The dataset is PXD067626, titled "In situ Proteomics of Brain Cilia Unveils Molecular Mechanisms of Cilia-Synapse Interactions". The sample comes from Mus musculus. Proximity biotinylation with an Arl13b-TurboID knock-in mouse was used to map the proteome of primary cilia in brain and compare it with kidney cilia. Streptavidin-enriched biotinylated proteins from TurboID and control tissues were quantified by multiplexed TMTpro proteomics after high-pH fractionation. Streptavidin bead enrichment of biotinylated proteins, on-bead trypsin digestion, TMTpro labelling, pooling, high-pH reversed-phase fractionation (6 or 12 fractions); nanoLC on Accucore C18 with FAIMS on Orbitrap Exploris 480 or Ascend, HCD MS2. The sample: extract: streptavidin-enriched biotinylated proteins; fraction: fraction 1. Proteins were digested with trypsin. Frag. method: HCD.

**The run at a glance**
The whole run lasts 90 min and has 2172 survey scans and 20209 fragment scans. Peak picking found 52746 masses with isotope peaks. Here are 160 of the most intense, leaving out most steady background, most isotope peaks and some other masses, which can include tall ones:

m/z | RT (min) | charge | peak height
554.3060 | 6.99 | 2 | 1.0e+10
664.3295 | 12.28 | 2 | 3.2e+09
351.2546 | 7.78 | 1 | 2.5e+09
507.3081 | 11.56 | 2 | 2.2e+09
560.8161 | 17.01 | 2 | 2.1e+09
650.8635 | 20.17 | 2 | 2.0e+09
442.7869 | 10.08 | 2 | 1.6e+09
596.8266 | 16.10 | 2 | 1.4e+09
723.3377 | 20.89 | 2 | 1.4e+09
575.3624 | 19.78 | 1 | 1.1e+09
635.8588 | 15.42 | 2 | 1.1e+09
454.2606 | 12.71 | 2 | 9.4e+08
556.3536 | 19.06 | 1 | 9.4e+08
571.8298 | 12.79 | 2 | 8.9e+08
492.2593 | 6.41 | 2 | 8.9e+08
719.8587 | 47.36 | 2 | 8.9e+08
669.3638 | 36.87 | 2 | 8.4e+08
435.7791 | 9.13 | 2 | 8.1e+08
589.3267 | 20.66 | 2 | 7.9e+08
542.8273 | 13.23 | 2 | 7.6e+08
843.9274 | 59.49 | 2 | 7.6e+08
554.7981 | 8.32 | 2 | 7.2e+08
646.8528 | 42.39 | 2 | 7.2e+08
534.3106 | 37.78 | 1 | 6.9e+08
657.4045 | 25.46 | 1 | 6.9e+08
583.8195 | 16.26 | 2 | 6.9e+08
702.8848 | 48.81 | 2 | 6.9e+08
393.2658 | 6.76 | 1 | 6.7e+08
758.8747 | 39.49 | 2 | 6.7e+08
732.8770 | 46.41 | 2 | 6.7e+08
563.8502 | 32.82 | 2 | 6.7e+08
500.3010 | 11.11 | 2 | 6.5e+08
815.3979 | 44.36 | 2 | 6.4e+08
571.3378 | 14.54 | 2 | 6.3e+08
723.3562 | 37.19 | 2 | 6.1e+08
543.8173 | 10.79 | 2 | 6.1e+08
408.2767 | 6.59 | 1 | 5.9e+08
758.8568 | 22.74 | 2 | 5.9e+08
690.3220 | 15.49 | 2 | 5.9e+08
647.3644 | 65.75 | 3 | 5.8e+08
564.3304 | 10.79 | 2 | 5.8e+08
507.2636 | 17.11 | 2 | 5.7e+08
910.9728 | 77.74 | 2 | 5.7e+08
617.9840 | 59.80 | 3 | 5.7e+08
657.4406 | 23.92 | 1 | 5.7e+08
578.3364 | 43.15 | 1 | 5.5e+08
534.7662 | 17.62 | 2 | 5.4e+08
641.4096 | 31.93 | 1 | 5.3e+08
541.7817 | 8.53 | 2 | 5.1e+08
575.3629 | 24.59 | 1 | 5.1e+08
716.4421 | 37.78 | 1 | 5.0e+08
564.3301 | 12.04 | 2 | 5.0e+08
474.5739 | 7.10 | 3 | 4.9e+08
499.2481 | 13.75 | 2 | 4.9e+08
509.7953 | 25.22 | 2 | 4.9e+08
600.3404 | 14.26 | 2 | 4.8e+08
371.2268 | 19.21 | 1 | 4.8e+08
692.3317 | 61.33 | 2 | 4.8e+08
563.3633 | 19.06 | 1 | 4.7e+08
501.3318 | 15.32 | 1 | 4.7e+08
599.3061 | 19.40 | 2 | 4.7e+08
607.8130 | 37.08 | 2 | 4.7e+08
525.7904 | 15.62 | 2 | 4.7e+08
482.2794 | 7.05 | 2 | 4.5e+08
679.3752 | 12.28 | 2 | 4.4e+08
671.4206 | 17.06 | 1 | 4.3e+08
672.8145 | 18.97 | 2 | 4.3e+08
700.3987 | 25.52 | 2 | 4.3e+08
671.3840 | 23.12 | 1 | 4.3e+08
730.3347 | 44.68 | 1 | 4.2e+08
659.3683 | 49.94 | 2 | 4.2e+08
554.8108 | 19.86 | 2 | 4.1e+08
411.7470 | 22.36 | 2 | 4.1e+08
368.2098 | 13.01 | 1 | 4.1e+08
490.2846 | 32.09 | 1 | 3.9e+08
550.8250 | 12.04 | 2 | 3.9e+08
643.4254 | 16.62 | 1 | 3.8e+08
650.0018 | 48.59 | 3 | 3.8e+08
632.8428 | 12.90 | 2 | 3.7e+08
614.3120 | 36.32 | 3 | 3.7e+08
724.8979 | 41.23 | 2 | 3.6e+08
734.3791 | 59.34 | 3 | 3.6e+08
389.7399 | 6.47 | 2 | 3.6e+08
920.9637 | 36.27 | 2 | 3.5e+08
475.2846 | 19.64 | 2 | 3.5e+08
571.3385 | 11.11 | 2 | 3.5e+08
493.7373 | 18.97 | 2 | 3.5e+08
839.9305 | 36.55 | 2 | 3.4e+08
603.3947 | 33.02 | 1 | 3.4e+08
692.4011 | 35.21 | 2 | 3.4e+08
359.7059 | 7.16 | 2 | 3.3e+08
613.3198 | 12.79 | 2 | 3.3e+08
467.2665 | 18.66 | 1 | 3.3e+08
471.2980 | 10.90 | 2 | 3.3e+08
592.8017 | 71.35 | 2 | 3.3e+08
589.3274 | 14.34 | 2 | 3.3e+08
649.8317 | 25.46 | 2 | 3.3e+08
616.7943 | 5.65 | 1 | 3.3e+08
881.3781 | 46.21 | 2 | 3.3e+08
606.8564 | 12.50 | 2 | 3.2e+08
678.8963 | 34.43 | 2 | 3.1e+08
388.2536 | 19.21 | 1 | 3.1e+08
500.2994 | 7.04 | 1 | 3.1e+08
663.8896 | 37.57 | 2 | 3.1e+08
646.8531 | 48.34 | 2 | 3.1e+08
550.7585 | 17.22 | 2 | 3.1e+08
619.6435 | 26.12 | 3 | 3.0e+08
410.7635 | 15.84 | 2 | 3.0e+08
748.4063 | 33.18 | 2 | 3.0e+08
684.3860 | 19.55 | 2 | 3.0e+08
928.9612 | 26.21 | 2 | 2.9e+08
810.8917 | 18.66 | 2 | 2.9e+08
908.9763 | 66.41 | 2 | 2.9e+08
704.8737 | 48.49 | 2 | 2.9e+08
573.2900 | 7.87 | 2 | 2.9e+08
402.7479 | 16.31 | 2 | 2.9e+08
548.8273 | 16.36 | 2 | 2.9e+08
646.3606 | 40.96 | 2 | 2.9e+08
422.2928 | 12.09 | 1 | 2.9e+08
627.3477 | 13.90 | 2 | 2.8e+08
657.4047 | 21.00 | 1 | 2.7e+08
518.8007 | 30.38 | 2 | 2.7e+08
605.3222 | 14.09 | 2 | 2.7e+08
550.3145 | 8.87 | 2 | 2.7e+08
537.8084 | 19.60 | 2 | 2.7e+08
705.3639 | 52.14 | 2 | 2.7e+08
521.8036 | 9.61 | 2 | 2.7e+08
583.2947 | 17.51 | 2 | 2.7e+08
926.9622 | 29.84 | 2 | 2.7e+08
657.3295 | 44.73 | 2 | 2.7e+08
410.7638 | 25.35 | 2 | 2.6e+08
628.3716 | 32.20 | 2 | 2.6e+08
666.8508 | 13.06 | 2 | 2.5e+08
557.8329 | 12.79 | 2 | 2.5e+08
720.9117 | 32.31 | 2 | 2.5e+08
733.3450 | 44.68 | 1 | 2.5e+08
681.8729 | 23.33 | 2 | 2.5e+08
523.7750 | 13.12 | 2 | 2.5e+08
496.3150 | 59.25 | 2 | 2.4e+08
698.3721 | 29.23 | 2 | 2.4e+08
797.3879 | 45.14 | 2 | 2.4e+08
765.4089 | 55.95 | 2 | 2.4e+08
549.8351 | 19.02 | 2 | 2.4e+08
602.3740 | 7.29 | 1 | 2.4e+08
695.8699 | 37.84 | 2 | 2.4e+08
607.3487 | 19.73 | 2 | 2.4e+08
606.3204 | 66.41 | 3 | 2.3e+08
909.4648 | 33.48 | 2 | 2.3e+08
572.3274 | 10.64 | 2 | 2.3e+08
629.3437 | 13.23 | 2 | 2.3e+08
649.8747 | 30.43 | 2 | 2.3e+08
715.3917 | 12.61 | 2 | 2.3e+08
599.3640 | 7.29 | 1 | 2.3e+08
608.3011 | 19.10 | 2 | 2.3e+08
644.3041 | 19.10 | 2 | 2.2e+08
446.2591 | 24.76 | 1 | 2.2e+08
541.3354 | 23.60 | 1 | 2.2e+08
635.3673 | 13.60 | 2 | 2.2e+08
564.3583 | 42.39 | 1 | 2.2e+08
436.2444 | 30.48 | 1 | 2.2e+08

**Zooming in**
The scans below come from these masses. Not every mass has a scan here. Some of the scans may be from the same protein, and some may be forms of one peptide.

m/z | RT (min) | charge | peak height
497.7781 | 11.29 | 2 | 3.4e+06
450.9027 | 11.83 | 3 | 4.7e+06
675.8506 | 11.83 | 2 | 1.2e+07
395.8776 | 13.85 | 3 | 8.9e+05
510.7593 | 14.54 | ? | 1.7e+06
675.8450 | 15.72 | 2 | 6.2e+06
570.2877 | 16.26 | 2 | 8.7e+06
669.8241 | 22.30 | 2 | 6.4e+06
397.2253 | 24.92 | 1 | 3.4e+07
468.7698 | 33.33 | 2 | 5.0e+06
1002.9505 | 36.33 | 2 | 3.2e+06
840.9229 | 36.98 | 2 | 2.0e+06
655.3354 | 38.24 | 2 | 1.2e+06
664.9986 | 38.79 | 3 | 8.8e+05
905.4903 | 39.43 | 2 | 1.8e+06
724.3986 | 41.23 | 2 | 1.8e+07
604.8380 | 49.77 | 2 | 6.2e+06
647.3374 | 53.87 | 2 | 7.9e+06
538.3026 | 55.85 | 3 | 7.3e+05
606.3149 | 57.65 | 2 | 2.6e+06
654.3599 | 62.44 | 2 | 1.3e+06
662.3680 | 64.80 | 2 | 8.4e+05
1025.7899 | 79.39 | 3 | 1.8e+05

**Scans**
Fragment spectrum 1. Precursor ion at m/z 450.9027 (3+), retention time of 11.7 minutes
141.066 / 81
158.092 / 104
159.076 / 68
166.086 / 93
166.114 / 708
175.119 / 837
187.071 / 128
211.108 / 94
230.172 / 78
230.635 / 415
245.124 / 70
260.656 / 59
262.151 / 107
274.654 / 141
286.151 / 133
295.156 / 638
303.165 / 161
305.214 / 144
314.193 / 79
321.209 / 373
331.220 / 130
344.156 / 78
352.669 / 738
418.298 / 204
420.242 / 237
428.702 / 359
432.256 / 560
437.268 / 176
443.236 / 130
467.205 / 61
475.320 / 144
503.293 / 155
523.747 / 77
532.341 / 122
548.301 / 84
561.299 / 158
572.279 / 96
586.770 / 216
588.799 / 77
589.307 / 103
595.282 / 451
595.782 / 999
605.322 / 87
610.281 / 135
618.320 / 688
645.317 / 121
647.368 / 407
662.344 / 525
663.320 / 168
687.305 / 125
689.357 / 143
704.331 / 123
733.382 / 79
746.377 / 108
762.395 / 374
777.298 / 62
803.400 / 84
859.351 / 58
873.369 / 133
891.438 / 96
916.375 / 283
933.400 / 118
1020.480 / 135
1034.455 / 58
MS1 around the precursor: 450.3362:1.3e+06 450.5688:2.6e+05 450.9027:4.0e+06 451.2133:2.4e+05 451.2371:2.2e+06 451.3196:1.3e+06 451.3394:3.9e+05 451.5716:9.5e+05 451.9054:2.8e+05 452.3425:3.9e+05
Labelled peaks: 175.12 is y1 +R, 262.15 is y2 +S, 432.26 is y4 +GL, 561.30 is y5 +E, 618.32 is y6 +G, 689.36 is y7 +A, 746.38 is y8 +G, 803.40 is y9 +G, 420.24 is b1 +(+304.21)-D, 548.30 is b2 +Q, 605.32 is b3 +G, 662.34 is b4 +G, 733.38 is b5 +A, 158.09 is y1-NH3, 245.12 is y2-NH3, 645.32 is b4-NH3, 305.21 is whole tag
Suggested sequence: (+304.21)-DQGGAGEGLSR - 0.99
Source protein: Microtubule-associated protein 2 (Map2, P20357)

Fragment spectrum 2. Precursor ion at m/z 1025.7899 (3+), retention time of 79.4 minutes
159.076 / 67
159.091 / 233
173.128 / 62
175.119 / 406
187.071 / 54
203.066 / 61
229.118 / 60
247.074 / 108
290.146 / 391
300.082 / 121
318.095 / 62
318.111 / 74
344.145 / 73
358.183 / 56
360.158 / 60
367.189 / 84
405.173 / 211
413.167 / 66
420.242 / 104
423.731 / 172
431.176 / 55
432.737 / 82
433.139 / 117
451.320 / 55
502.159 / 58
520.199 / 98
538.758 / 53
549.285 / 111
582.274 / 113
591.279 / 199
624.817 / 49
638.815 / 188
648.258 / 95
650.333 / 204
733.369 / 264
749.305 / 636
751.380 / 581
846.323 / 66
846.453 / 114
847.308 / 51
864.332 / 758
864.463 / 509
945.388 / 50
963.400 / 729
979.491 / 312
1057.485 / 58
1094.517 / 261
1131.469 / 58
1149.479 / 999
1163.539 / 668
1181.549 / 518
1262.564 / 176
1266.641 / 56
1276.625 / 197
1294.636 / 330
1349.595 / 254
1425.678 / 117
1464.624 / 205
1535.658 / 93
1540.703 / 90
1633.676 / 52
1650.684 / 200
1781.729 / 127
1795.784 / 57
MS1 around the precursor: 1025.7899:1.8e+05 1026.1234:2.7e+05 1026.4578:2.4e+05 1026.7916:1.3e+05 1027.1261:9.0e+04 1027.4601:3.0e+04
Labelled peaks: 175.12 is y1 +R, 290.15 is y2 +D, 405.17 is y3 +D, 520.20 is y4 +D, 648.26 is y5 +Q, 749.31 is y6 +T, 864.33 is y7 +D, 963.40 is y8 +V, 1149.48 is y9 +W, 1262.56 is y10 +L, 1349.60 is y11 +S, 1464.62 is y12 +D, 1535.66 is y13 +A, 1650.68 is y14 +D, 1781.73 is y15 +M, 420.24 is b1 +(+304.21)-D, 549.29 is b2 +E, 650.33 is b3 +T, 751.38 is b4 +T, 864.46 is b5 +I, 979.49 is b6 +D, 1094.52 is b7 +D, 1181.55 is b8 +S, 1294.64 is b9 +I, 1425.68 is b10 +M, 1540.70 is b11 +D, 846.32 is y7-H2O, 847.31 is y7-NH3, 945.39 is y8-H2O, 1131.47 is y9-H2O, 733.37 is b4-H2O, 846.45 is b5-H2O, 1163.54 is b8-H2O, 1276.63 is b9-H2O, 1795.78 is b14-H2O, 1266.64 is a9, 159.08 is internal DA-CO, 187.07 is internal DA, 203.07 is internal DS, 229.12 is internal ID, 247.07 is internal MD, 300.08 is internal DDS-H2O, 318.10 is internal DDS, 318.11 is internal MDA, 344.15 is internal IDD, 360.16 is internal IMD, 431.18 is internal IDDS, 433.14 is internal MDAD, 159.09 is imm(W)
Suggested sequence: (+304.21)-DETTIDDSIMDADSLWVDTQDDDR - 0.99
Source protein: Microtubule-associated protein 2 (Map2, P20357)

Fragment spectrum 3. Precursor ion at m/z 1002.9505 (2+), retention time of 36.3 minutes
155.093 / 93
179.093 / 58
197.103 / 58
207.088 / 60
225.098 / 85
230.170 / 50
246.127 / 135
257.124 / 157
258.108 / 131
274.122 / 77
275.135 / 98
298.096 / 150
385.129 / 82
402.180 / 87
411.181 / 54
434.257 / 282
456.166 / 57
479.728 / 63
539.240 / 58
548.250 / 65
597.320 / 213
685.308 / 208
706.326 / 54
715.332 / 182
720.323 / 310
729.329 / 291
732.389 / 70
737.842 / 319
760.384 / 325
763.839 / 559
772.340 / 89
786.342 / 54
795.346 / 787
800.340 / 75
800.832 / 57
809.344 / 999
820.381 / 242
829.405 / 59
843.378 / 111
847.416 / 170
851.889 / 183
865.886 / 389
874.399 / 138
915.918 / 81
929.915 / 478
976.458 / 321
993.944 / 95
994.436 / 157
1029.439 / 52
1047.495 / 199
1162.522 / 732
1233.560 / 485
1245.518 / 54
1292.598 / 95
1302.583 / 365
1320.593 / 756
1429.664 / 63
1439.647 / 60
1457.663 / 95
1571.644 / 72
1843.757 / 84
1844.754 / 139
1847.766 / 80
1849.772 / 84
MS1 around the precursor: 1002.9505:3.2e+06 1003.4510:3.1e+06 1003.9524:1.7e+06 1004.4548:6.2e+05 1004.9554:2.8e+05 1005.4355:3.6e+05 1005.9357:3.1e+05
Labelled peaks: 275.14 is y2 +QQ, 548.25 is y4 +C(+57.02)I, 685.31 is y5 +H, 772.34 is y6 +S, 843.38 is y7 +A, 1029.44 is y9 +AD, 1245.52 is y11 +SE, 1571.64 is y13 +YY, 434.26 is b1 +(+304.21)-E, 597.32 is b2 +Y, 760.38 is b3 +Y, 847.42 is b4 +S, 976.46 is b5 +E, 1047.50 is b6 +A, 1162.52 is b7 +D, 1233.56 is b8 +A, 1320.59 is b9 +S, 1457.66 is b10 +H, 729.33 is b10^2+, 809.34 is b11^2+ +C(+57.02), 865.89 is b12^2+ +I, 929.92 is b13^2+ +Q, 257.12 is y2-H2O, 258.11 is y2-NH3, 829.41 is b4-H2O, 1302.58 is b9-H2O, 1439.65 is b10-H2O, 720.32 is b10-H2O^2+, 800.34 is b11-H2O^2+, 732.39 is a3, 1292.60 is a9, 1429.66 is a10, 993.94 is precursor-H2O^2+, 994.44 is precursor-NH3^2+, 197.10 is internal SH-CO, 207.09 is internal SH-H2O, 225.10 is internal SH, 246.13 is internal C(+57.02)I-CO, 274.12 is internal C(+57.02)I, 298.10 is internal HC(+57.02), 385.13 is internal SHC(+57.02), 402.18 is internal C(+57.02)IQ, 411.18 is internal HC(+57.02)I, 456.17 is internal ASHC(+57.02), 539.24 is internal HC(+57.02)IQ
Suggested sequence: (+304.21)-EYYSEADASHC(+57.02)IQQ - 0.99
Source protein: Calcium/calmodulin-dependent protein kinase type II subunit beta (Camk2b, P28652) (or a close relative)

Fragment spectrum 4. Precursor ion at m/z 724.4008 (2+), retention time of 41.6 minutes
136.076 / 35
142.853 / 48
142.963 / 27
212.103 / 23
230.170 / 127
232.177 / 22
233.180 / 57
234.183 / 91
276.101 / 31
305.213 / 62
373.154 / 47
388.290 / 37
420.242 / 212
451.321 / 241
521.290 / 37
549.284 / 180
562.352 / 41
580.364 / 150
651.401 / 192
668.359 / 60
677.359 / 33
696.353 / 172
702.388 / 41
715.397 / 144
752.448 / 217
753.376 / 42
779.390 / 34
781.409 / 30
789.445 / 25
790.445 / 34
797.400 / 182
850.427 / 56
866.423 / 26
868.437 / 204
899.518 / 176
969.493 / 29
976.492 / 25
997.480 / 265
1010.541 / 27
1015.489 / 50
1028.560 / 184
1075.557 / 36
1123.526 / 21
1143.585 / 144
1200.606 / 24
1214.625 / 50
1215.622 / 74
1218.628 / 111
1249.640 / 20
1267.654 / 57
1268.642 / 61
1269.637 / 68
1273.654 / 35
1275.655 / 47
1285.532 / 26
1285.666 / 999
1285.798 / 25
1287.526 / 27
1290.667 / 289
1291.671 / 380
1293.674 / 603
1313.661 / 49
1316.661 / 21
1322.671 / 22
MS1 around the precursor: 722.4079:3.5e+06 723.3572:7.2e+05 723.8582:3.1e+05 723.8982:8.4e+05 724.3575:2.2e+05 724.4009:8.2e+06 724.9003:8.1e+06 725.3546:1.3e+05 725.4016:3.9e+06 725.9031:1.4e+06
Labelled peaks: 451.32 is y1 +K(+304.21), 580.36 is y2 +E, 651.40 is y3 +A, 752.45 is y4 +T, 899.52 is y5 +F, 1028.56 is y6 +E, 420.24 is b1 +(+304.21)-D, 549.28 is b2 +E, 696.35 is b3 +F, 797.40 is b4 +T, 868.44 is b5 +A, 997.48 is b6 +E, 562.35 is y2-H2O, 1010.54 is y6-H2O, 779.39 is b4-H2O, 850.43 is b5-H2O, 521.29 is a2, 668.36 is a3, 715.40 is precursor-H2O^2+, 305.21 is whole tag
Suggested sequence: (+304.21)-DEFTAEK(+304.21) - 0.99
Source protein: Microtubule-associated protein 2 (Map2, P20357)

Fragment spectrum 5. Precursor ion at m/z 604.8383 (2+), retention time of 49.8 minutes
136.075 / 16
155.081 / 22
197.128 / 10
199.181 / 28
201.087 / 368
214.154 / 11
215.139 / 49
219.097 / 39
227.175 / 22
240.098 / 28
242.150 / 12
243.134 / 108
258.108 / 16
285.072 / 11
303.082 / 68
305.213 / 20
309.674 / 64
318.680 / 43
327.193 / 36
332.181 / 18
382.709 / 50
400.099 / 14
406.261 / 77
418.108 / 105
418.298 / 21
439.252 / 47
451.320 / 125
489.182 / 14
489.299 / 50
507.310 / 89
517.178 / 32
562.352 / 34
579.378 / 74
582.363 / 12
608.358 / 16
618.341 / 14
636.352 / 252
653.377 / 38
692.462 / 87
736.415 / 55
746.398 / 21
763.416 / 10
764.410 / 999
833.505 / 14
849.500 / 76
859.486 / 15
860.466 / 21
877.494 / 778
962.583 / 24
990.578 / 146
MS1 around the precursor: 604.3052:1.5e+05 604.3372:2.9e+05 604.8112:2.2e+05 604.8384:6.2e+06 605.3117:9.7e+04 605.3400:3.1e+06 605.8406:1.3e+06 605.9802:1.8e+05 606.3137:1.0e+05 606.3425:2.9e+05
Labelled peaks: 219.10 is y2 +EA, 332.18 is y3 +I, 406.26 is b1 +(+304.21)-T, 507.31 is b2 +T, 636.35 is b3 +E, 764.41 is b4 +Q, 877.49 is b5 +L, 990.58 is b6 +I, 201.09 is y2-H2O, 489.30 is b2-H2O, 618.34 is b3-H2O, 746.40 is b4-H2O, 859.49 is b5-H2O, 860.47 is b5-NH3, 608.36 is a3, 736.42 is a4, 849.50 is a5, 962.58 is a6, 199.18 is internal LI-CO, 214.15 is internal QL-CO, 215.14 is internal IE-CO, 227.18 is internal LI, 240.10 is internal EQ-H2O, 242.15 is internal QL, 243.13 is internal IE, 258.11 is internal EQ, 305.21 is whole tag
Suggested sequence: (+304.21)-TTEQLIEA - 0.99
Source protein: Calcium/calmodulin-dependent protein kinase type II subunit beta (Camk2b, P28652)

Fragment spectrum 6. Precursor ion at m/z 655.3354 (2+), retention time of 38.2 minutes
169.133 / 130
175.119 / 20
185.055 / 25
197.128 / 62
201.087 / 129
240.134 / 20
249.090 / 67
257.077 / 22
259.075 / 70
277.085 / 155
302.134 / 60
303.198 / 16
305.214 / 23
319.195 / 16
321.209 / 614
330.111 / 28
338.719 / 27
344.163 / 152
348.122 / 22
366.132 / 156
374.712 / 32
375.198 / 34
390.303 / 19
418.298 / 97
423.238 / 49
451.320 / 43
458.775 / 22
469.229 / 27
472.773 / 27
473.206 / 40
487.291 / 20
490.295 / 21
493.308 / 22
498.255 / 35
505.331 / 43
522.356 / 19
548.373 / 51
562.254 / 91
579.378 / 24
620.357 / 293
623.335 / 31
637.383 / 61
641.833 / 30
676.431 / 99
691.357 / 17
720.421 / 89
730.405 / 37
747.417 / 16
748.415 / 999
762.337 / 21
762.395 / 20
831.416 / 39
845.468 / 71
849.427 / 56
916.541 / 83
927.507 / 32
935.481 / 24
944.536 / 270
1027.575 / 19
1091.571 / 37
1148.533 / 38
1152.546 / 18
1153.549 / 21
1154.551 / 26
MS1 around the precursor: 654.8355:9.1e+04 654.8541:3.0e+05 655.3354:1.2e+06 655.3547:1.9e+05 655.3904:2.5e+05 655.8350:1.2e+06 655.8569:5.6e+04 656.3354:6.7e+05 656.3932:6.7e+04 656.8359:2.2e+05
Labelled peaks: 366.13 is y3 +M(+15.99)EA, 562.25 is y5 +PV, 418.30 is b1 +(+304.21)-L, 505.33 is b2 +S, 620.36 is b3 +D, 748.42 is b4 +Q, 845.47 is b5 +P, 944.54 is b6 +V, 1091.57 is b7 +M(+15.99), 201.09 is y2-H2O, 302.13 is y3-CH4SO, 348.12 is y3-H2O, 498.26 is y5-CH4SO, 730.41 is b4-H2O, 927.51 is b6-NH3, 1027.58 is b7-CH4SO, 390.30 is a1, 720.42 is a4, 916.54 is a6, 623.34 is precursor-CH4SO^2+, 169.13 is internal PV-CO, 197.13 is internal PV, 249.09 is internal M(+15.99)E-CO, 259.08 is internal M(+15.99)E-H2O, 277.09 is internal M(+15.99)E, 344.16 is internal PVM(+15.99), 473.21 is internal PVM(+15.99)E, 305.21 is whole tag
Suggested sequence: (+304.21)-LSDQPVM(+15.99)EA - 0.99
Source protein: Prolyl endopeptidase-like (Prepl, Q8C167)

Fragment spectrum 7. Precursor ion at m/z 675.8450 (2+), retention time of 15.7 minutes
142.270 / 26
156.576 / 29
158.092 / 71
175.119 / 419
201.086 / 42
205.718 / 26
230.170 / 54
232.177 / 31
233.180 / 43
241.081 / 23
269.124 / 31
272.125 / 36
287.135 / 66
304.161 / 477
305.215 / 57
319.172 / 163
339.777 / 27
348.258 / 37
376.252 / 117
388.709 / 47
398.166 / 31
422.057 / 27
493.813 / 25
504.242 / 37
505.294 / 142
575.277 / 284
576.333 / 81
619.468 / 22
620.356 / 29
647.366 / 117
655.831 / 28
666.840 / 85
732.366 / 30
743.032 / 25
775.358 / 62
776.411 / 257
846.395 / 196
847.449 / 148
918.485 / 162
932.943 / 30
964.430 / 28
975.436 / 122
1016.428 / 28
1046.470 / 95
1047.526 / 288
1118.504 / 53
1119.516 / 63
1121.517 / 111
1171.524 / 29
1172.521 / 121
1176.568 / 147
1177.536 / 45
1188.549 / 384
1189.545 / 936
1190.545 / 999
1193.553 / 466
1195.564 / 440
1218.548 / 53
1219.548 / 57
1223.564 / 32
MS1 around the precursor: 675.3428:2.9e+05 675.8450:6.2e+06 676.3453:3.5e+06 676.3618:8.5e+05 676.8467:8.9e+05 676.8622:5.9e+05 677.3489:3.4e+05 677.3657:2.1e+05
Labelled peaks: 175.12 is y1 +R, 304.16 is y2 +E, 504.24 is y4 +AE, 575.28 is y5 +A, 775.36 is y7 +AE, 846.40 is y8 +A, 975.44 is y9 +E, 376.25 is b1 +(+304.21)-A, 505.29 is b2 +E, 576.33 is b3 +A, 647.37 is b4 +A, 776.41 is b5 +E, 847.45 is b6 +A, 918.49 is b7 +A, 1047.53 is b8 +E, 1176.57 is b9 +E, 158.09 is y1-NH3, 287.14 is y2-NH3, 348.26 is a1, 666.84 is precursor-H2O^2+, 201.09 is internal EA, 272.13 is internal EAA, 305.22 is whole tag
Suggested sequence: (+304.21)-AEAAEAAEER - 0.99
Source protein: Hamartin (Tsc1, Q9EP53)

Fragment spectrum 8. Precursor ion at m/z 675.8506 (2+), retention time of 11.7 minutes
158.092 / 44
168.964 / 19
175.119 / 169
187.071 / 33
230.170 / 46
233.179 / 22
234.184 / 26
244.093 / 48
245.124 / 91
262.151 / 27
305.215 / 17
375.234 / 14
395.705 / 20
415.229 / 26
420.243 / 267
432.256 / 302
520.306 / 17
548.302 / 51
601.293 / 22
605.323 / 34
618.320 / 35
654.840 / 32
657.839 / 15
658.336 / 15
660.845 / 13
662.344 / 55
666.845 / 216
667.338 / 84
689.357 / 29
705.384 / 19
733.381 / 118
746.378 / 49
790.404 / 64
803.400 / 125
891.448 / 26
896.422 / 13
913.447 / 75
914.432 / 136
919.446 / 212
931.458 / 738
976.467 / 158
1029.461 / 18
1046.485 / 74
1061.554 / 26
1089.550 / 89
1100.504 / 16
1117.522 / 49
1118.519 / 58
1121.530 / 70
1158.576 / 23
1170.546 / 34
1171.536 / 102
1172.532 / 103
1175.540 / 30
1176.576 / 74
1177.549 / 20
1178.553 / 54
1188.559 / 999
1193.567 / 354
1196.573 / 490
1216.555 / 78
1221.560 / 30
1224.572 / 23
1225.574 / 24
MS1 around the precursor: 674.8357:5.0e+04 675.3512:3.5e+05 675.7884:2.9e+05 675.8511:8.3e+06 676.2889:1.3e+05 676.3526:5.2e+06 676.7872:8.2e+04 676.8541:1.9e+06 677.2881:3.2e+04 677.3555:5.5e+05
The same neutral mass as scan 1, at another charge and at about the same time. Shared peaks include that scan's b5, y1, y2, y4, y6, y7, y8 and y9.
Labelled peaks: 175.12 is y1 +R, 262.15 is y2 +S, 375.23 is y3 +L, 432.26 is y4 +G, 618.32 is y6 +GE, 689.36 is y7 +A, 746.38 is y8 +G, 803.40 is y9 +G, 931.46 is y10 +Q, 420.24 is b1 +(+304.21)-D, 548.30 is b2 +Q, 605.32 is b3 +G, 662.34 is b4 +G, 733.38 is b5 +A, 790.40 is b6 +G, 919.45 is b7 +E, 976.47 is b8 +G, 1089.55 is b9 +L, 1176.58 is b10 +S, 158.09 is y1-NH3, 245.12 is y2-NH3, 415.23 is y4-NH3, 601.29 is y6-NH3, 913.45 is y10-H2O, 914.43 is y10-NH3, 1158.58 is b10-H2O, 520.31 is a2, 705.38 is a5, 891.45 is a7, 1061.55 is a9, 666.85 is precursor-H2O^2+, 667.34 is precursor-NH3^2+, 187.07 is internal GE, 244.09 is internal GEG, 305.22 is whole tag
Suggested sequence: (+304.21)-DQGGAGEGLSR - 0.99
Source protein: Microtubule-associated protein 2 (Map2, P20357)

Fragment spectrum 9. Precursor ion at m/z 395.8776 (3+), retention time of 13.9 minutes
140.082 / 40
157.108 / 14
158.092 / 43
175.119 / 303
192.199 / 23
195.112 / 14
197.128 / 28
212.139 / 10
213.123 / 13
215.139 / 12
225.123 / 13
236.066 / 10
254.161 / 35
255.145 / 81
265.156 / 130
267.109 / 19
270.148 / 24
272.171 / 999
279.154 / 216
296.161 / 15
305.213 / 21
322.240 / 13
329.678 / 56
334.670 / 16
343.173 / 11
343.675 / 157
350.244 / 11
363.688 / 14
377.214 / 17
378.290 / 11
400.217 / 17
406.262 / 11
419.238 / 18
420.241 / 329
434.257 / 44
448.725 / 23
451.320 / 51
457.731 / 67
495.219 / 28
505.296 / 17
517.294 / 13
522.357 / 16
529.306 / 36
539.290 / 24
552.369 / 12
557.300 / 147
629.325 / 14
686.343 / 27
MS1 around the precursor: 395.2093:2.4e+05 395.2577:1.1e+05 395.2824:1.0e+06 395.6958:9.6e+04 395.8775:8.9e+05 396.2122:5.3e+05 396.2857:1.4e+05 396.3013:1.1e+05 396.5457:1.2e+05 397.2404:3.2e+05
Labelled peaks: 175.12 is y1 +R, 272.17 is y2 +P, 629.33 is y5 +ELD, 420.24 is b1 +(+304.21)-D, 557.30 is b2 +H, 279.15 is b2^2+, 686.34 is b3 +E, 343.68 is b3^2+, 400.22 is b4^2+ +L, 457.73 is b5^2+ +D, 157.11 is y1-H2O, 158.09 is y1-NH3, 254.16 is y2-H2O, 255.15 is y2-NH3, 539.29 is b2-H2O, 270.15 is b2-H2O^2+, 334.67 is b3-H2O^2+, 448.73 is b5-H2O^2+, 529.31 is a2, 267.11 is internal HE, 495.22 is internal HELD, 305.21 is whole tag
Suggested sequence: (+304.21)-DHELDPR - 0.95
Source protein: Hamartin (Tsc1, Q9EP53)

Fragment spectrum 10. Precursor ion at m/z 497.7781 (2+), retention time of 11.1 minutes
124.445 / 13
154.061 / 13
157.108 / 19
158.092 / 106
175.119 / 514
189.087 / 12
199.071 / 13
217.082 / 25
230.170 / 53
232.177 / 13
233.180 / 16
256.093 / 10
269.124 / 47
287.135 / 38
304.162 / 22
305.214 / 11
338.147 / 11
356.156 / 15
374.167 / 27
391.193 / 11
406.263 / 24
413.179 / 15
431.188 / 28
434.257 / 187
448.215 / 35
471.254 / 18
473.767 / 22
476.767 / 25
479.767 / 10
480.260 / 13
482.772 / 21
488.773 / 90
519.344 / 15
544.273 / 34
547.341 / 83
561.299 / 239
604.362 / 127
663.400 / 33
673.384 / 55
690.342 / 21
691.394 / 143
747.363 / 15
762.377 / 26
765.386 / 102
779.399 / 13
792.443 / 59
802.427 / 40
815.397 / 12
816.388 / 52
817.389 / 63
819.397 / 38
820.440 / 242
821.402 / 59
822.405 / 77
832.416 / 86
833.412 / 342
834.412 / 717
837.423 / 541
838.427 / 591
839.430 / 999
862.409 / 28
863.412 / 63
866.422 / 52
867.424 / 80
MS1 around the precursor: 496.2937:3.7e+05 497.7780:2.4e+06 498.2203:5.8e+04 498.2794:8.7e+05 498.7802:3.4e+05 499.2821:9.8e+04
Labelled peaks: no assignments
Suggested sequence: none found

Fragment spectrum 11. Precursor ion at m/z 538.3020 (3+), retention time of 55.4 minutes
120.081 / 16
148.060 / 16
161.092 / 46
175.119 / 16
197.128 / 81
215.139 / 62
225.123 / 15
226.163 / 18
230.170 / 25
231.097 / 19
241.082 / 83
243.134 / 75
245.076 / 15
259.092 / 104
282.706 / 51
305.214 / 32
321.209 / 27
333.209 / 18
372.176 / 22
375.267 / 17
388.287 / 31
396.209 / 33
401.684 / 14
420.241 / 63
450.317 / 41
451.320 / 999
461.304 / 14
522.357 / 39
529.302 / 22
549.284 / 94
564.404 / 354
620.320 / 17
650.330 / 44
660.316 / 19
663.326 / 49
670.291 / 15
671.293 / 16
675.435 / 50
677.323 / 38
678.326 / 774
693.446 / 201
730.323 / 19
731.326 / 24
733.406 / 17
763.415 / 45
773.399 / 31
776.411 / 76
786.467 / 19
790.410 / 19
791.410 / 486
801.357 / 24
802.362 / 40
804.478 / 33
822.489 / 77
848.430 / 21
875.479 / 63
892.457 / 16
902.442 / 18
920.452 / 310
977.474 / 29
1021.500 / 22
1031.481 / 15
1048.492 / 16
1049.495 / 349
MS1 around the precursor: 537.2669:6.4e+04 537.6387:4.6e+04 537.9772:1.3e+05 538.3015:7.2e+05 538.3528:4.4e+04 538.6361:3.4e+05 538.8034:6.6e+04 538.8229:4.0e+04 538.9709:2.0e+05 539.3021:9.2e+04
Labelled peaks: 451.32 is y1 +K(+304.21), 226.16 is y1^2+, 564.40 is y2 +I, 282.71 is y2^2+, 693.45 is y3 +E, 822.49 is y4 +E, 420.24 is b1 +(+304.21)-D, 549.28 is b2 +E, 678.33 is b3 +E, 791.41 is b4 +L, 920.45 is b5 +E, 1049.50 is b6 +E, 675.44 is y3-H2O, 804.48 is y4-H2O, 660.32 is b3-H2O, 773.40 is b4-H2O, 902.44 is b5-H2O, 1031.48 is b6-H2O, 650.33 is a3, 763.42 is a4, 892.46 is a5, 1021.50 is a6, 215.14 is internal EL-CO, 225.12 is internal EL-H2O, 231.10 is internal EE-CO, 241.08 is internal EE-H2O, 243.13 is internal EL, 259.09 is internal EE, 372.18 is internal EEL, 305.21 is whole tag
Suggested sequence: (+304.21)-DEELEEIK(+304.21) - 0.99
Source protein: Calcineurin B homologous protein 1 (Chp1, P61022)

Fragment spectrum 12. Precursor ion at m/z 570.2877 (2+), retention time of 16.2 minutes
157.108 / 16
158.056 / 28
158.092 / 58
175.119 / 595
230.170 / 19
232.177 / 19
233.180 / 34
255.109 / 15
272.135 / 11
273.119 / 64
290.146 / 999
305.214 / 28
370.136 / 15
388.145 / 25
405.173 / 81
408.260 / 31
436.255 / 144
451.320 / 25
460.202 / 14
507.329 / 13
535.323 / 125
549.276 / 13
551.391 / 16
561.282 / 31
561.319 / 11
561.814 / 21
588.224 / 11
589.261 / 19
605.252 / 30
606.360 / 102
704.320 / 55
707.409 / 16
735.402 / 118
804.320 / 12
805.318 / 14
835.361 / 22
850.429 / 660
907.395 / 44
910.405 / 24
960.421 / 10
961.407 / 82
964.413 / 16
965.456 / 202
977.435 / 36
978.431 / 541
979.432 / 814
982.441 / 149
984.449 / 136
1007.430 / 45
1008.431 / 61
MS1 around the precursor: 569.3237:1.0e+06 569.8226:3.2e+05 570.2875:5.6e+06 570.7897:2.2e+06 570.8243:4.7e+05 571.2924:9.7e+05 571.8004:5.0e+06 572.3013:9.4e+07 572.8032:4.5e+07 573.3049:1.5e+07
Labelled peaks: 175.12 is y1 +R, 290.15 is y2 +D, 405.17 is y3 +D, 605.25 is y5 +AE, 704.32 is y6 +V, 436.26 is b1 +(+304.21)-M, 535.32 is b2 +V, 606.36 is b3 +A, 735.40 is b4 +E, 850.43 is b5 +D, 965.46 is b6 +D, 157.11 is y1-H2O, 158.09 is y1-NH3, 272.14 is y2-H2O, 273.12 is y2-NH3, 388.15 is y3-NH3, 588.22 is y5-NH3, 408.26 is a1, 507.33 is a2, 707.41 is a4, 561.28 is precursor-H2O^2+, 305.21 is whole tag
Suggested sequence: (+304.21)-MVAEDDR - 0.99
Source protein: Protein MON2 homolog (Mon2, Q80TL7)

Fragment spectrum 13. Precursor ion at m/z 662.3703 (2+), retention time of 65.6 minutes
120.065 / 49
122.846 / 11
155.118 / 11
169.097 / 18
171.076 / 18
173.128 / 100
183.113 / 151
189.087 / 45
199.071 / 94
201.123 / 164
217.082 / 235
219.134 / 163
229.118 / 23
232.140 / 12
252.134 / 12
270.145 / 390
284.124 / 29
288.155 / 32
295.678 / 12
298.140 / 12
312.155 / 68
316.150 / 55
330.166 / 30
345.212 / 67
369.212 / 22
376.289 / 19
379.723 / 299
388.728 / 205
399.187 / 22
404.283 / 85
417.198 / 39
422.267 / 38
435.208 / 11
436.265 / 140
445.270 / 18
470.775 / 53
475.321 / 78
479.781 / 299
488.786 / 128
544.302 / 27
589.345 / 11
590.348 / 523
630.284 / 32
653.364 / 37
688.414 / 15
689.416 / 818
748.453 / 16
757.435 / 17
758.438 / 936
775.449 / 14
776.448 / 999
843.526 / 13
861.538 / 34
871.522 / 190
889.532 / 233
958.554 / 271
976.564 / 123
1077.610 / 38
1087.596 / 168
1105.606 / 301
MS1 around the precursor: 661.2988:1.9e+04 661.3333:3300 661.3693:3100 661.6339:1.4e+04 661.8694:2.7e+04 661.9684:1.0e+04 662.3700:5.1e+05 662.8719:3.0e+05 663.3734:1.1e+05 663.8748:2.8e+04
Labelled peaks: 120.07 is y1 +T, 219.13 is y2 +V, 435.21 is y4 +SE, 404.28 is b1 +(+304.21)-V, 475.32 is b2 +A, 590.35 is b3 +D, 689.42 is b4 +V, 776.45 is b5 +S, 889.53 is b6 +I, 976.56 is b7 +S, 1105.61 is b8 +E, 201.12 is y2-H2O, 330.17 is y3-H2O, 417.20 is y4-H2O, 758.44 is b5-H2O, 871.52 is b6-H2O, 958.55 is b7-H2O, 1087.60 is b8-H2O, 376.29 is a1, 748.45 is a5, 861.54 is a6, 1077.61 is a8, 653.36 is precursor-H2O^2+, 189.09 is internal SE-CO, 199.07 is internal SE-H2O, 217.08 is internal SE, 229.12 is internal EV, 270.15 is internal SIS-H2O, 288.16 is internal SIS, 298.14 is internal SEV-H2O, 316.15 is internal SEV
Suggested sequence: (+304.21)-VADVSISEVT - 0.99
Source protein: Microtubule-associated protein 2 (Map2, P20357)

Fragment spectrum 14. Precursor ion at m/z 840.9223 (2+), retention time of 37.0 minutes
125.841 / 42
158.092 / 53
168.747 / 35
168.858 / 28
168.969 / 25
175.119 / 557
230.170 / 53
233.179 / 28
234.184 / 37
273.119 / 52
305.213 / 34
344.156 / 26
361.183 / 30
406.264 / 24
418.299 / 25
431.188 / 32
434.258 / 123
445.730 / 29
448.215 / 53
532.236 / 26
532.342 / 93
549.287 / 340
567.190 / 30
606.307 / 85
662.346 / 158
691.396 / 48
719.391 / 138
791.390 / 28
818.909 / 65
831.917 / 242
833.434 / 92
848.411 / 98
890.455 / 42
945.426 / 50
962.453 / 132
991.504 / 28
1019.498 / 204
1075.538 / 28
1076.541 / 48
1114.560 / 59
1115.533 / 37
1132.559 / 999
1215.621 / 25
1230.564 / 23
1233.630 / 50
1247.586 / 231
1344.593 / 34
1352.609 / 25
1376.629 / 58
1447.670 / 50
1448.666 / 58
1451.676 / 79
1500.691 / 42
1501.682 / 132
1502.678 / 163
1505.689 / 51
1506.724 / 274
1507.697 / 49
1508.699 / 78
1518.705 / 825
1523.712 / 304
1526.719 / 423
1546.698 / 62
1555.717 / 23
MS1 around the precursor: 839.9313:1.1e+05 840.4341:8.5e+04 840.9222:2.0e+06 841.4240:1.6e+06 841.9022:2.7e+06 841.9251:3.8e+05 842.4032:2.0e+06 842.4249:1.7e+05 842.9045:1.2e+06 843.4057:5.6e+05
Labelled peaks: 175.12 is y1 +R, 361.18 is y3 +AD, 448.22 is y4 +S, 662.35 is y6 +LT, 791.39 is y7 +E, 848.41 is y8 +G, 962.45 is y9 +N, 1075.54 is y10 +I, 1247.59 is y12 +N(+0.98)G, 434.26 is b1 +(+304.21)-E, 549.29 is b2 +N(+0.98), 606.31 is b3 +G, 719.39 is b4 +I, 833.43 is b5 +N, 890.46 is b6 +G, 1019.50 is b7 +E, 1233.63 is b9 +LT, 1506.72 is b12 +SAD, 158.09 is y1-NH3, 273.12 is y2-NH3, 344.16 is y3-NH3, 431.19 is y4-NH3, 532.24 is y5-NH3, 945.43 is y9-NH3, 1230.56 is y12-NH3, 1215.62 is b9-H2O, 406.26 is a1, 691.40 is a4, 991.50 is a7, 831.92 is precursor-H2O^2+, 305.21 is whole tag
Suggested sequence: (+304.21)-EN(+0.98)GINGELTSADR - 0.99
Source protein: Microtubule-associated protein 2 (Map2, P20357)

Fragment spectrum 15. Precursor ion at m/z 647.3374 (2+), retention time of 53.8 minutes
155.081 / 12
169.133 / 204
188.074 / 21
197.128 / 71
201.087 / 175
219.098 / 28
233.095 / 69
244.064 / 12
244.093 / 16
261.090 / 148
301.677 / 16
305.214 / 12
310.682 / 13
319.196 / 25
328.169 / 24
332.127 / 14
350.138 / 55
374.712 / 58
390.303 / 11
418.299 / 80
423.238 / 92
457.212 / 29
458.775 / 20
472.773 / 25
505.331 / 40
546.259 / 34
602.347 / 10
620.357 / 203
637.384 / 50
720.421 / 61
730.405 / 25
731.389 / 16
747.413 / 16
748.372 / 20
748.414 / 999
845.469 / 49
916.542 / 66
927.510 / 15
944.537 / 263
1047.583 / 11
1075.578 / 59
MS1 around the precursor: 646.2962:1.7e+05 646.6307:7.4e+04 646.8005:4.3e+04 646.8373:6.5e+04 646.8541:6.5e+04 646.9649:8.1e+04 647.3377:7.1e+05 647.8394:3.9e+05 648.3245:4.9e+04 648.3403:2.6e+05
Against scan 6, this peptide measures about 16.00 Da lighter. Recurring here: that scan's b1, b2, b3, b4, b5 and b6. Shifted by that mass: scan 6's b7 to 1075.58, y3 to 350.14, y5 to 546.26.
Labelled peaks: 219.10 is y2 +EA, 350.14 is y3 +M, 546.26 is y5 +PV, 418.30 is b1 +(+304.21)-L, 505.33 is b2 +S, 620.36 is b3 +D, 748.41 is b4 +Q, 845.47 is b5 +P, 944.54 is b6 +V, 1075.58 is b7 +M, 201.09 is y2-H2O, 332.13 is y3-H2O, 602.35 is b3-H2O, 730.41 is b4-H2O, 731.39 is b4-NH3, 927.51 is b6-NH3, 390.30 is a1, 720.42 is a4, 916.54 is a6, 1047.58 is a7, 169.13 is internal PV-CO, 197.13 is internal PV, 233.10 is internal ME-CO, 244.09 is internal DQ, 261.09 is internal ME, 328.17 is internal PVM, 457.21 is internal PVME, 305.21 is whole tag
Suggested sequence: (+304.21)-LSDQPVMEA - 0.99
Source protein: Prolyl endopeptidase-like (Prepl, Q8C167)

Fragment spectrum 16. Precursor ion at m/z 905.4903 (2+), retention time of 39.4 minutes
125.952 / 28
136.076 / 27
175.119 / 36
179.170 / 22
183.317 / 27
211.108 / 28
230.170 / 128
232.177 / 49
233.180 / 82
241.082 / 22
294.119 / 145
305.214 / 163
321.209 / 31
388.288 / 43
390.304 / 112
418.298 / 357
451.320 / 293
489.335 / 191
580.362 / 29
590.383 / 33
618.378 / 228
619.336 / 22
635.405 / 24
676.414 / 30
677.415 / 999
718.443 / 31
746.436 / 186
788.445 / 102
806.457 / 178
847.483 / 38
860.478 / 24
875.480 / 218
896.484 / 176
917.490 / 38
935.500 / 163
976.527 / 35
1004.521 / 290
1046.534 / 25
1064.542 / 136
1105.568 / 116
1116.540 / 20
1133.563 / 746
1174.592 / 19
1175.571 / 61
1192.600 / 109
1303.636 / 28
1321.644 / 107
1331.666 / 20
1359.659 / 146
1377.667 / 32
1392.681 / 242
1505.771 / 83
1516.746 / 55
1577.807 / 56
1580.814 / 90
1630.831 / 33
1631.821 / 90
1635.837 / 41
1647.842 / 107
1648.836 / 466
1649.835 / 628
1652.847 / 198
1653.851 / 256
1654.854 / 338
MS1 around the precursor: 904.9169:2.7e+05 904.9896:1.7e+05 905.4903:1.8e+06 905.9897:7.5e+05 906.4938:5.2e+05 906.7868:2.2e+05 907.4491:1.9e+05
Labelled peaks: 451.32 is y1 +K(+304.21), 580.36 is y2 +E, 677.42 is y3 +P, 806.46 is y4 +E, 935.50 is y5 +E, 1064.54 is y6 +E, 1192.60 is y7 +Q, 1321.64 is y8 +E, 1392.68 is y9 +A, 418.30 is b1 +(+304.21)-L, 489.34 is b2 +A, 618.38 is b3 +E, 746.44 is b4 +Q, 875.48 is b5 +E, 1004.52 is b6 +E, 1133.56 is b7 +E, 1359.66 is b9 +PE, 788.45 is y4-H2O, 917.49 is y5-H2O, 1046.53 is y6-H2O, 1174.59 is y7-H2O, 1175.57 is y7-NH3, 1303.64 is y8-H2O, 1116.54 is b7-NH3, 390.30 is a1, 590.38 is a3, 718.44 is a4, 847.48 is a5, 976.53 is a6, 1105.57 is a7, 1331.67 is a9, 896.48 is precursor-H2O^2+, 305.21 is whole tag
Suggested sequence: (+304.21)-LAEQEEEPEK(+304.21) - 0.99
Source protein: TBC1 domain family member 8 (Tbc1d8, Q9Z1A9)

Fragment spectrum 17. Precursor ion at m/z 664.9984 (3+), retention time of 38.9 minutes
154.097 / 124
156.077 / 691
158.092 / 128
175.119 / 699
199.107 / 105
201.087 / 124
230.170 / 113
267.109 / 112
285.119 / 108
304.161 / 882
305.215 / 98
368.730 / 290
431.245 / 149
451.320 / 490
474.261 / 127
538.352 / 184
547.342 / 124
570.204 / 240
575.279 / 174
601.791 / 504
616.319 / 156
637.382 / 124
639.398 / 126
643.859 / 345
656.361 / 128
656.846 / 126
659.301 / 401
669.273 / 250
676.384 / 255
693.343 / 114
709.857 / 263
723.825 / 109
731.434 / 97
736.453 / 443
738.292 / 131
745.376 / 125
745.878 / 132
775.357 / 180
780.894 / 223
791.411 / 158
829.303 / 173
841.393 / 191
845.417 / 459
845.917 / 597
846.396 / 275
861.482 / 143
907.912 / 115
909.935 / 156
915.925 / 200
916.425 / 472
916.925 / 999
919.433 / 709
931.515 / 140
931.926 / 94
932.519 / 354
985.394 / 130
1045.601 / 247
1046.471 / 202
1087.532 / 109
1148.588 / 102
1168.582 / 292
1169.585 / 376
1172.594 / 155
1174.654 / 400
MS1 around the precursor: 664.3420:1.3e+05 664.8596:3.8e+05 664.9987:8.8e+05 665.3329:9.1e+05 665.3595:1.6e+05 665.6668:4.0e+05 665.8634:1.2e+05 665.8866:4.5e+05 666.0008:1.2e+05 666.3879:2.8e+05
Relative to scan 7, the neutral mass is about 642.30 Da heavier. The peaks in common include that scan's y1, y2, y5, y7 and y8.
Labelled peaks: 175.12 is y1 +R, 304.16 is y2 +E, 575.28 is y5 +AAE, 775.36 is y7 +AE, 846.40 is y8 +A, 1046.47 is y10 +AE, 601.79 is y11^2+ +R, 659.30 is y12^2+ +D, 723.83 is y13^2+ +E, 547.34 is b2 +(+304.21)-LE, 676.38 is b3 +E, 791.41 is b4 +D, 474.26 is b5^2+ +R, 709.86 is b10^2+, 745.38 is b11^2+ +A, 780.89 is b12^2+ +A, 845.42 is b13^2+ +E, 909.94 is b14^2+ +E, 158.09 is y1-NH3, 305.22 is whole tag, 745.88 is b11^2+ M+1, 845.92 is b13^2+ M+1
Suggested sequence: (+304.21)-LEEDRAEAAEAAEER - 0.99
Source protein: Hamartin (Tsc1, Q9EP53)

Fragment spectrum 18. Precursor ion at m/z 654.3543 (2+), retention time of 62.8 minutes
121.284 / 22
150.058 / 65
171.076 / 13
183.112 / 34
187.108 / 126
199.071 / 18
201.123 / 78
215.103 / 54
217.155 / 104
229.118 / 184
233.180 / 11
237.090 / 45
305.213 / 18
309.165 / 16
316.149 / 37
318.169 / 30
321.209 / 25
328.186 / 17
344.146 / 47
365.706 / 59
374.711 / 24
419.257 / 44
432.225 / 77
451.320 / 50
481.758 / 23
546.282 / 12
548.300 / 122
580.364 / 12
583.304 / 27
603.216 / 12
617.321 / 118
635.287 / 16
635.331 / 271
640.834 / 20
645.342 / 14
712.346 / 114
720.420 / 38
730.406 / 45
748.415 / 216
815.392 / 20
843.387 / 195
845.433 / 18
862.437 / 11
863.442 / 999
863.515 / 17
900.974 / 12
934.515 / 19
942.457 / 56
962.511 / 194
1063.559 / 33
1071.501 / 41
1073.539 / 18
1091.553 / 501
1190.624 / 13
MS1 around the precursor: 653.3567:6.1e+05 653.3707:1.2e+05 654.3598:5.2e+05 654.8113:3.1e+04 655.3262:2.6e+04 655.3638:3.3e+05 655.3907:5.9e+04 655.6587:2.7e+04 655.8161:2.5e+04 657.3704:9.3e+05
Labelled peaks: 217.16 is y2 +VV, 419.26 is b1 +(+304.21)-N, 548.30 is b2 +E, 635.33 is b3 +S, 748.42 is b4 +I, 863.44 is b5 +D, 962.51 is b6 +V, 1091.55 is b7 +E, 1190.62 is b8 +V, 328.19 is y3-H2O, 617.32 is b3-H2O, 730.41 is b4-H2O, 845.43 is b5-H2O, 1073.54 is b7-H2O, 720.42 is a4, 934.52 is a6, 1063.56 is a7, 645.34 is precursor-H2O^2+, 183.11 is internal SI-H2O, 187.11 is internal DV-CO, 201.12 is internal SI, 215.10 is internal DV, 229.12 is internal ID, 316.15 is internal SID, 344.15 is internal DVE, 305.21 is whole tag
Suggested sequence: (+304.21)-NESIDVEVV - 0.99
Source protein: Protein MON2 homolog (Mon2, Q80TL7)

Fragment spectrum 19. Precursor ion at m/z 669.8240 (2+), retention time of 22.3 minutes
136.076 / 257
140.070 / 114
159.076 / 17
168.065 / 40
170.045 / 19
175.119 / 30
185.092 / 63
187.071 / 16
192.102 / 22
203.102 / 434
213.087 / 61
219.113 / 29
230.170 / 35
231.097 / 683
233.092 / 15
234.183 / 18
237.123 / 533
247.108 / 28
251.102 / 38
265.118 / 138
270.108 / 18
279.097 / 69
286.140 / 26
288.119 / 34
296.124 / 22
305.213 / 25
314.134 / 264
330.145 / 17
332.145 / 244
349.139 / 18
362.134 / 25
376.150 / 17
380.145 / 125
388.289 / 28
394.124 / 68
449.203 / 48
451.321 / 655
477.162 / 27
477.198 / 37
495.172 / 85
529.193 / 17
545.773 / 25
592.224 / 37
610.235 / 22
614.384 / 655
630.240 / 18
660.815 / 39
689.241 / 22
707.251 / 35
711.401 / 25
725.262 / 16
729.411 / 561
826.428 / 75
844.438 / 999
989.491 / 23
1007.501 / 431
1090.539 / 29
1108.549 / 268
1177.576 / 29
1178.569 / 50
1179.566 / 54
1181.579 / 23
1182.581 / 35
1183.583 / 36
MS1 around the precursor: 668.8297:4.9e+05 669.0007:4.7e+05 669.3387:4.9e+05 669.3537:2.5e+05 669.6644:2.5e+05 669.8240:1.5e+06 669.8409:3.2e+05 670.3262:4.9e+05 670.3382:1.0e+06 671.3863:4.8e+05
Labelled peaks: 451.32 is y1 +K(+304.21), 614.38 is y2 +Y, 729.41 is y3 +D, 844.44 is y4 +D, 1007.50 is y5 +Y, 1108.55 is y6 +T, 231.10 is b2 +TE, 332.15 is b3 +T, 610.24 is b5 +YD, 725.26 is b6 +D, 711.40 is y3-H2O, 826.43 is y4-H2O, 989.49 is y5-H2O, 1090.54 is y6-H2O, 545.77 is y6-H2O^2+, 213.09 is b2-H2O, 314.13 is b3-H2O, 477.20 is b4-H2O, 592.22 is b5-H2O, 707.25 is b6-H2O, 203.10 is a2, 660.82 is precursor-H2O^2+, 237.12 is internal TY-CO, 247.11 is internal TY-H2O, 251.10 is internal YD-CO, 265.12 is internal TY, 279.10 is internal YD, 362.13 is internal TYD-H2O, 380.15 is internal TYD, 394.12 is internal YDD, 495.17 is internal TYDD, 136.08 is imm(Y), 305.21 is whole tag
Suggested sequence: TETYDDYK(+304.21) - 0.99
Source protein: Microtubule-associated protein 2 (Map2, P20357)

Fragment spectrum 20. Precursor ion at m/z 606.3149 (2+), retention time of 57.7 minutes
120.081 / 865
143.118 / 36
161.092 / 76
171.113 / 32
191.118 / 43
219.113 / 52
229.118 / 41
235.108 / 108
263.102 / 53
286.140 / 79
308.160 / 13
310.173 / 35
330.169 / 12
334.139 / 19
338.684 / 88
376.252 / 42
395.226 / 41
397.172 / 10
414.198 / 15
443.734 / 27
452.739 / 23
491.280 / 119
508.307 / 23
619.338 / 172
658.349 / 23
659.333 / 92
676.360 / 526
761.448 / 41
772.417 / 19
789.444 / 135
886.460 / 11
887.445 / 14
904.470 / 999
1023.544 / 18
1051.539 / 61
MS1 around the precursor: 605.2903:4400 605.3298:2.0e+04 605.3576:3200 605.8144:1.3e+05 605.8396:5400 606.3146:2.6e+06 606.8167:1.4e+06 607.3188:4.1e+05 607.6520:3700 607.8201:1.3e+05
Labelled peaks: 161.09 is y2 +AA, 308.16 is y3 +F, 376.25 is b1 +(+304.21)-A, 491.28 is b2 +D, 619.34 is b3 +Q, 676.36 is b4 +G, 789.44 is b5 +L, 904.47 is b6 +D, 1051.54 is b7 +F, 658.35 is b4-H2O, 659.33 is b4-NH3, 772.42 is b5-NH3, 886.46 is b6-H2O, 887.45 is b6-NH3, 761.45 is a5, 1023.54 is a7, 143.12 is internal GL-CO, 171.11 is internal GL, 191.12 is internal FA-CO, 219.11 is internal FA, 229.12 is internal LD, 235.11 is internal DF-CO, 263.10 is internal DF, 286.14 is internal GLD, 334.14 is internal DFA, 414.20 is internal DQGL, 120.08 is imm(F)
Suggested sequence: (+304.21)-ADQGLDFAA - 0.99
Source protein: Microtubule-associated protein 2 (Map2, P20357)

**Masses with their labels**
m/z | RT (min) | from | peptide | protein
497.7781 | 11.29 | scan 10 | unlabelled | -
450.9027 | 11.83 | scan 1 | (+304.21)-DQGGAGEGLSR | Map2
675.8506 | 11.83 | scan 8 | (+304.21)-DQGGAGEGLSR | Map2
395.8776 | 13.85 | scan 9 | (+304.21)-DHELDPR | Tsc1
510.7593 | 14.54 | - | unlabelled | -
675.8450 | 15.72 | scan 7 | (+304.21)-AEAAEAAEER | Tsc1
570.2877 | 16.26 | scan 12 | (+304.21)-MVAEDDR | Mon2
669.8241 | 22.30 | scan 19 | TETYDDYK(+304.21) | Map2
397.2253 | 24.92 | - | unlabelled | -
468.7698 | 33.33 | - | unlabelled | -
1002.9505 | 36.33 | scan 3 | (+304.21)-EYYSEADASHC(+57.02)IQQ | Camk2b (or a close relative)
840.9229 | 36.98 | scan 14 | (+304.21)-EN(+0.98)GINGELTSADR | Map2
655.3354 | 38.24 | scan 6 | (+304.21)-LSDQPVM(+15.99)EA | Prepl
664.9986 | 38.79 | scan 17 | (+304.21)-LEEDRAEAAEAAEER | Tsc1
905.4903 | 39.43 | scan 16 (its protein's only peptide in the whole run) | (+304.21)-LAEQEEEPEK(+304.21) | Tbc1d8 (rests on one peptide)
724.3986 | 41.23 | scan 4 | (+304.21)-DEFTAEK(+304.21) | Map2
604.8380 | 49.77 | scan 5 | (+304.21)-TTEQLIEA | Camk2b
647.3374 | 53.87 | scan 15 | (+304.21)-LSDQPVMEA | Prepl
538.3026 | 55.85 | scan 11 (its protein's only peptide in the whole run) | (+304.21)-DEELEEIK(+304.21) | Chp1 (rests on one peptide)
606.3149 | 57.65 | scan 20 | (+304.21)-ADQGLDFAA | Map2
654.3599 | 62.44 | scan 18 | (+304.21)-NESIDVEVV | Mon2
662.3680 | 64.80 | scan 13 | (+304.21)-VADVSISEVT | Map2
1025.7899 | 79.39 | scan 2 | (+304.21)-DETTIDDSIMDADSLWVDTQDDDR | Map2

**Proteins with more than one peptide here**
- Scans 1, 2, 4, 8, 13, 14, 19 and 20: 7 peptides of Microtubule-associated protein 2 (Map2, P20357). These scans cover residues 33-43, 72-84, 378-387, 929-935, 1036-1044 and 1371-1402 of its 1828 residues.
- Scans 3 and 5: 2 peptides of Calcium/calmodulin-dependent protein kinase type II subunit beta (Camk2b, P28652). These scans cover residues 106-119 and 417-424 of its 542 residues. 1 of the peptides could also come from a close relative.
- Scans 7, 9 and 17: 3 peptides of Hamartin (Tsc1, Q9EP53). These scans cover residues 239-245 and 975-989 of its 1161 residues.
- Scans 12 and 18: 2 peptides of Protein MON2 homolog (Mon2, Q80TL7). These scans cover residues 180-186 and 1517-1525 of its 1715 residues.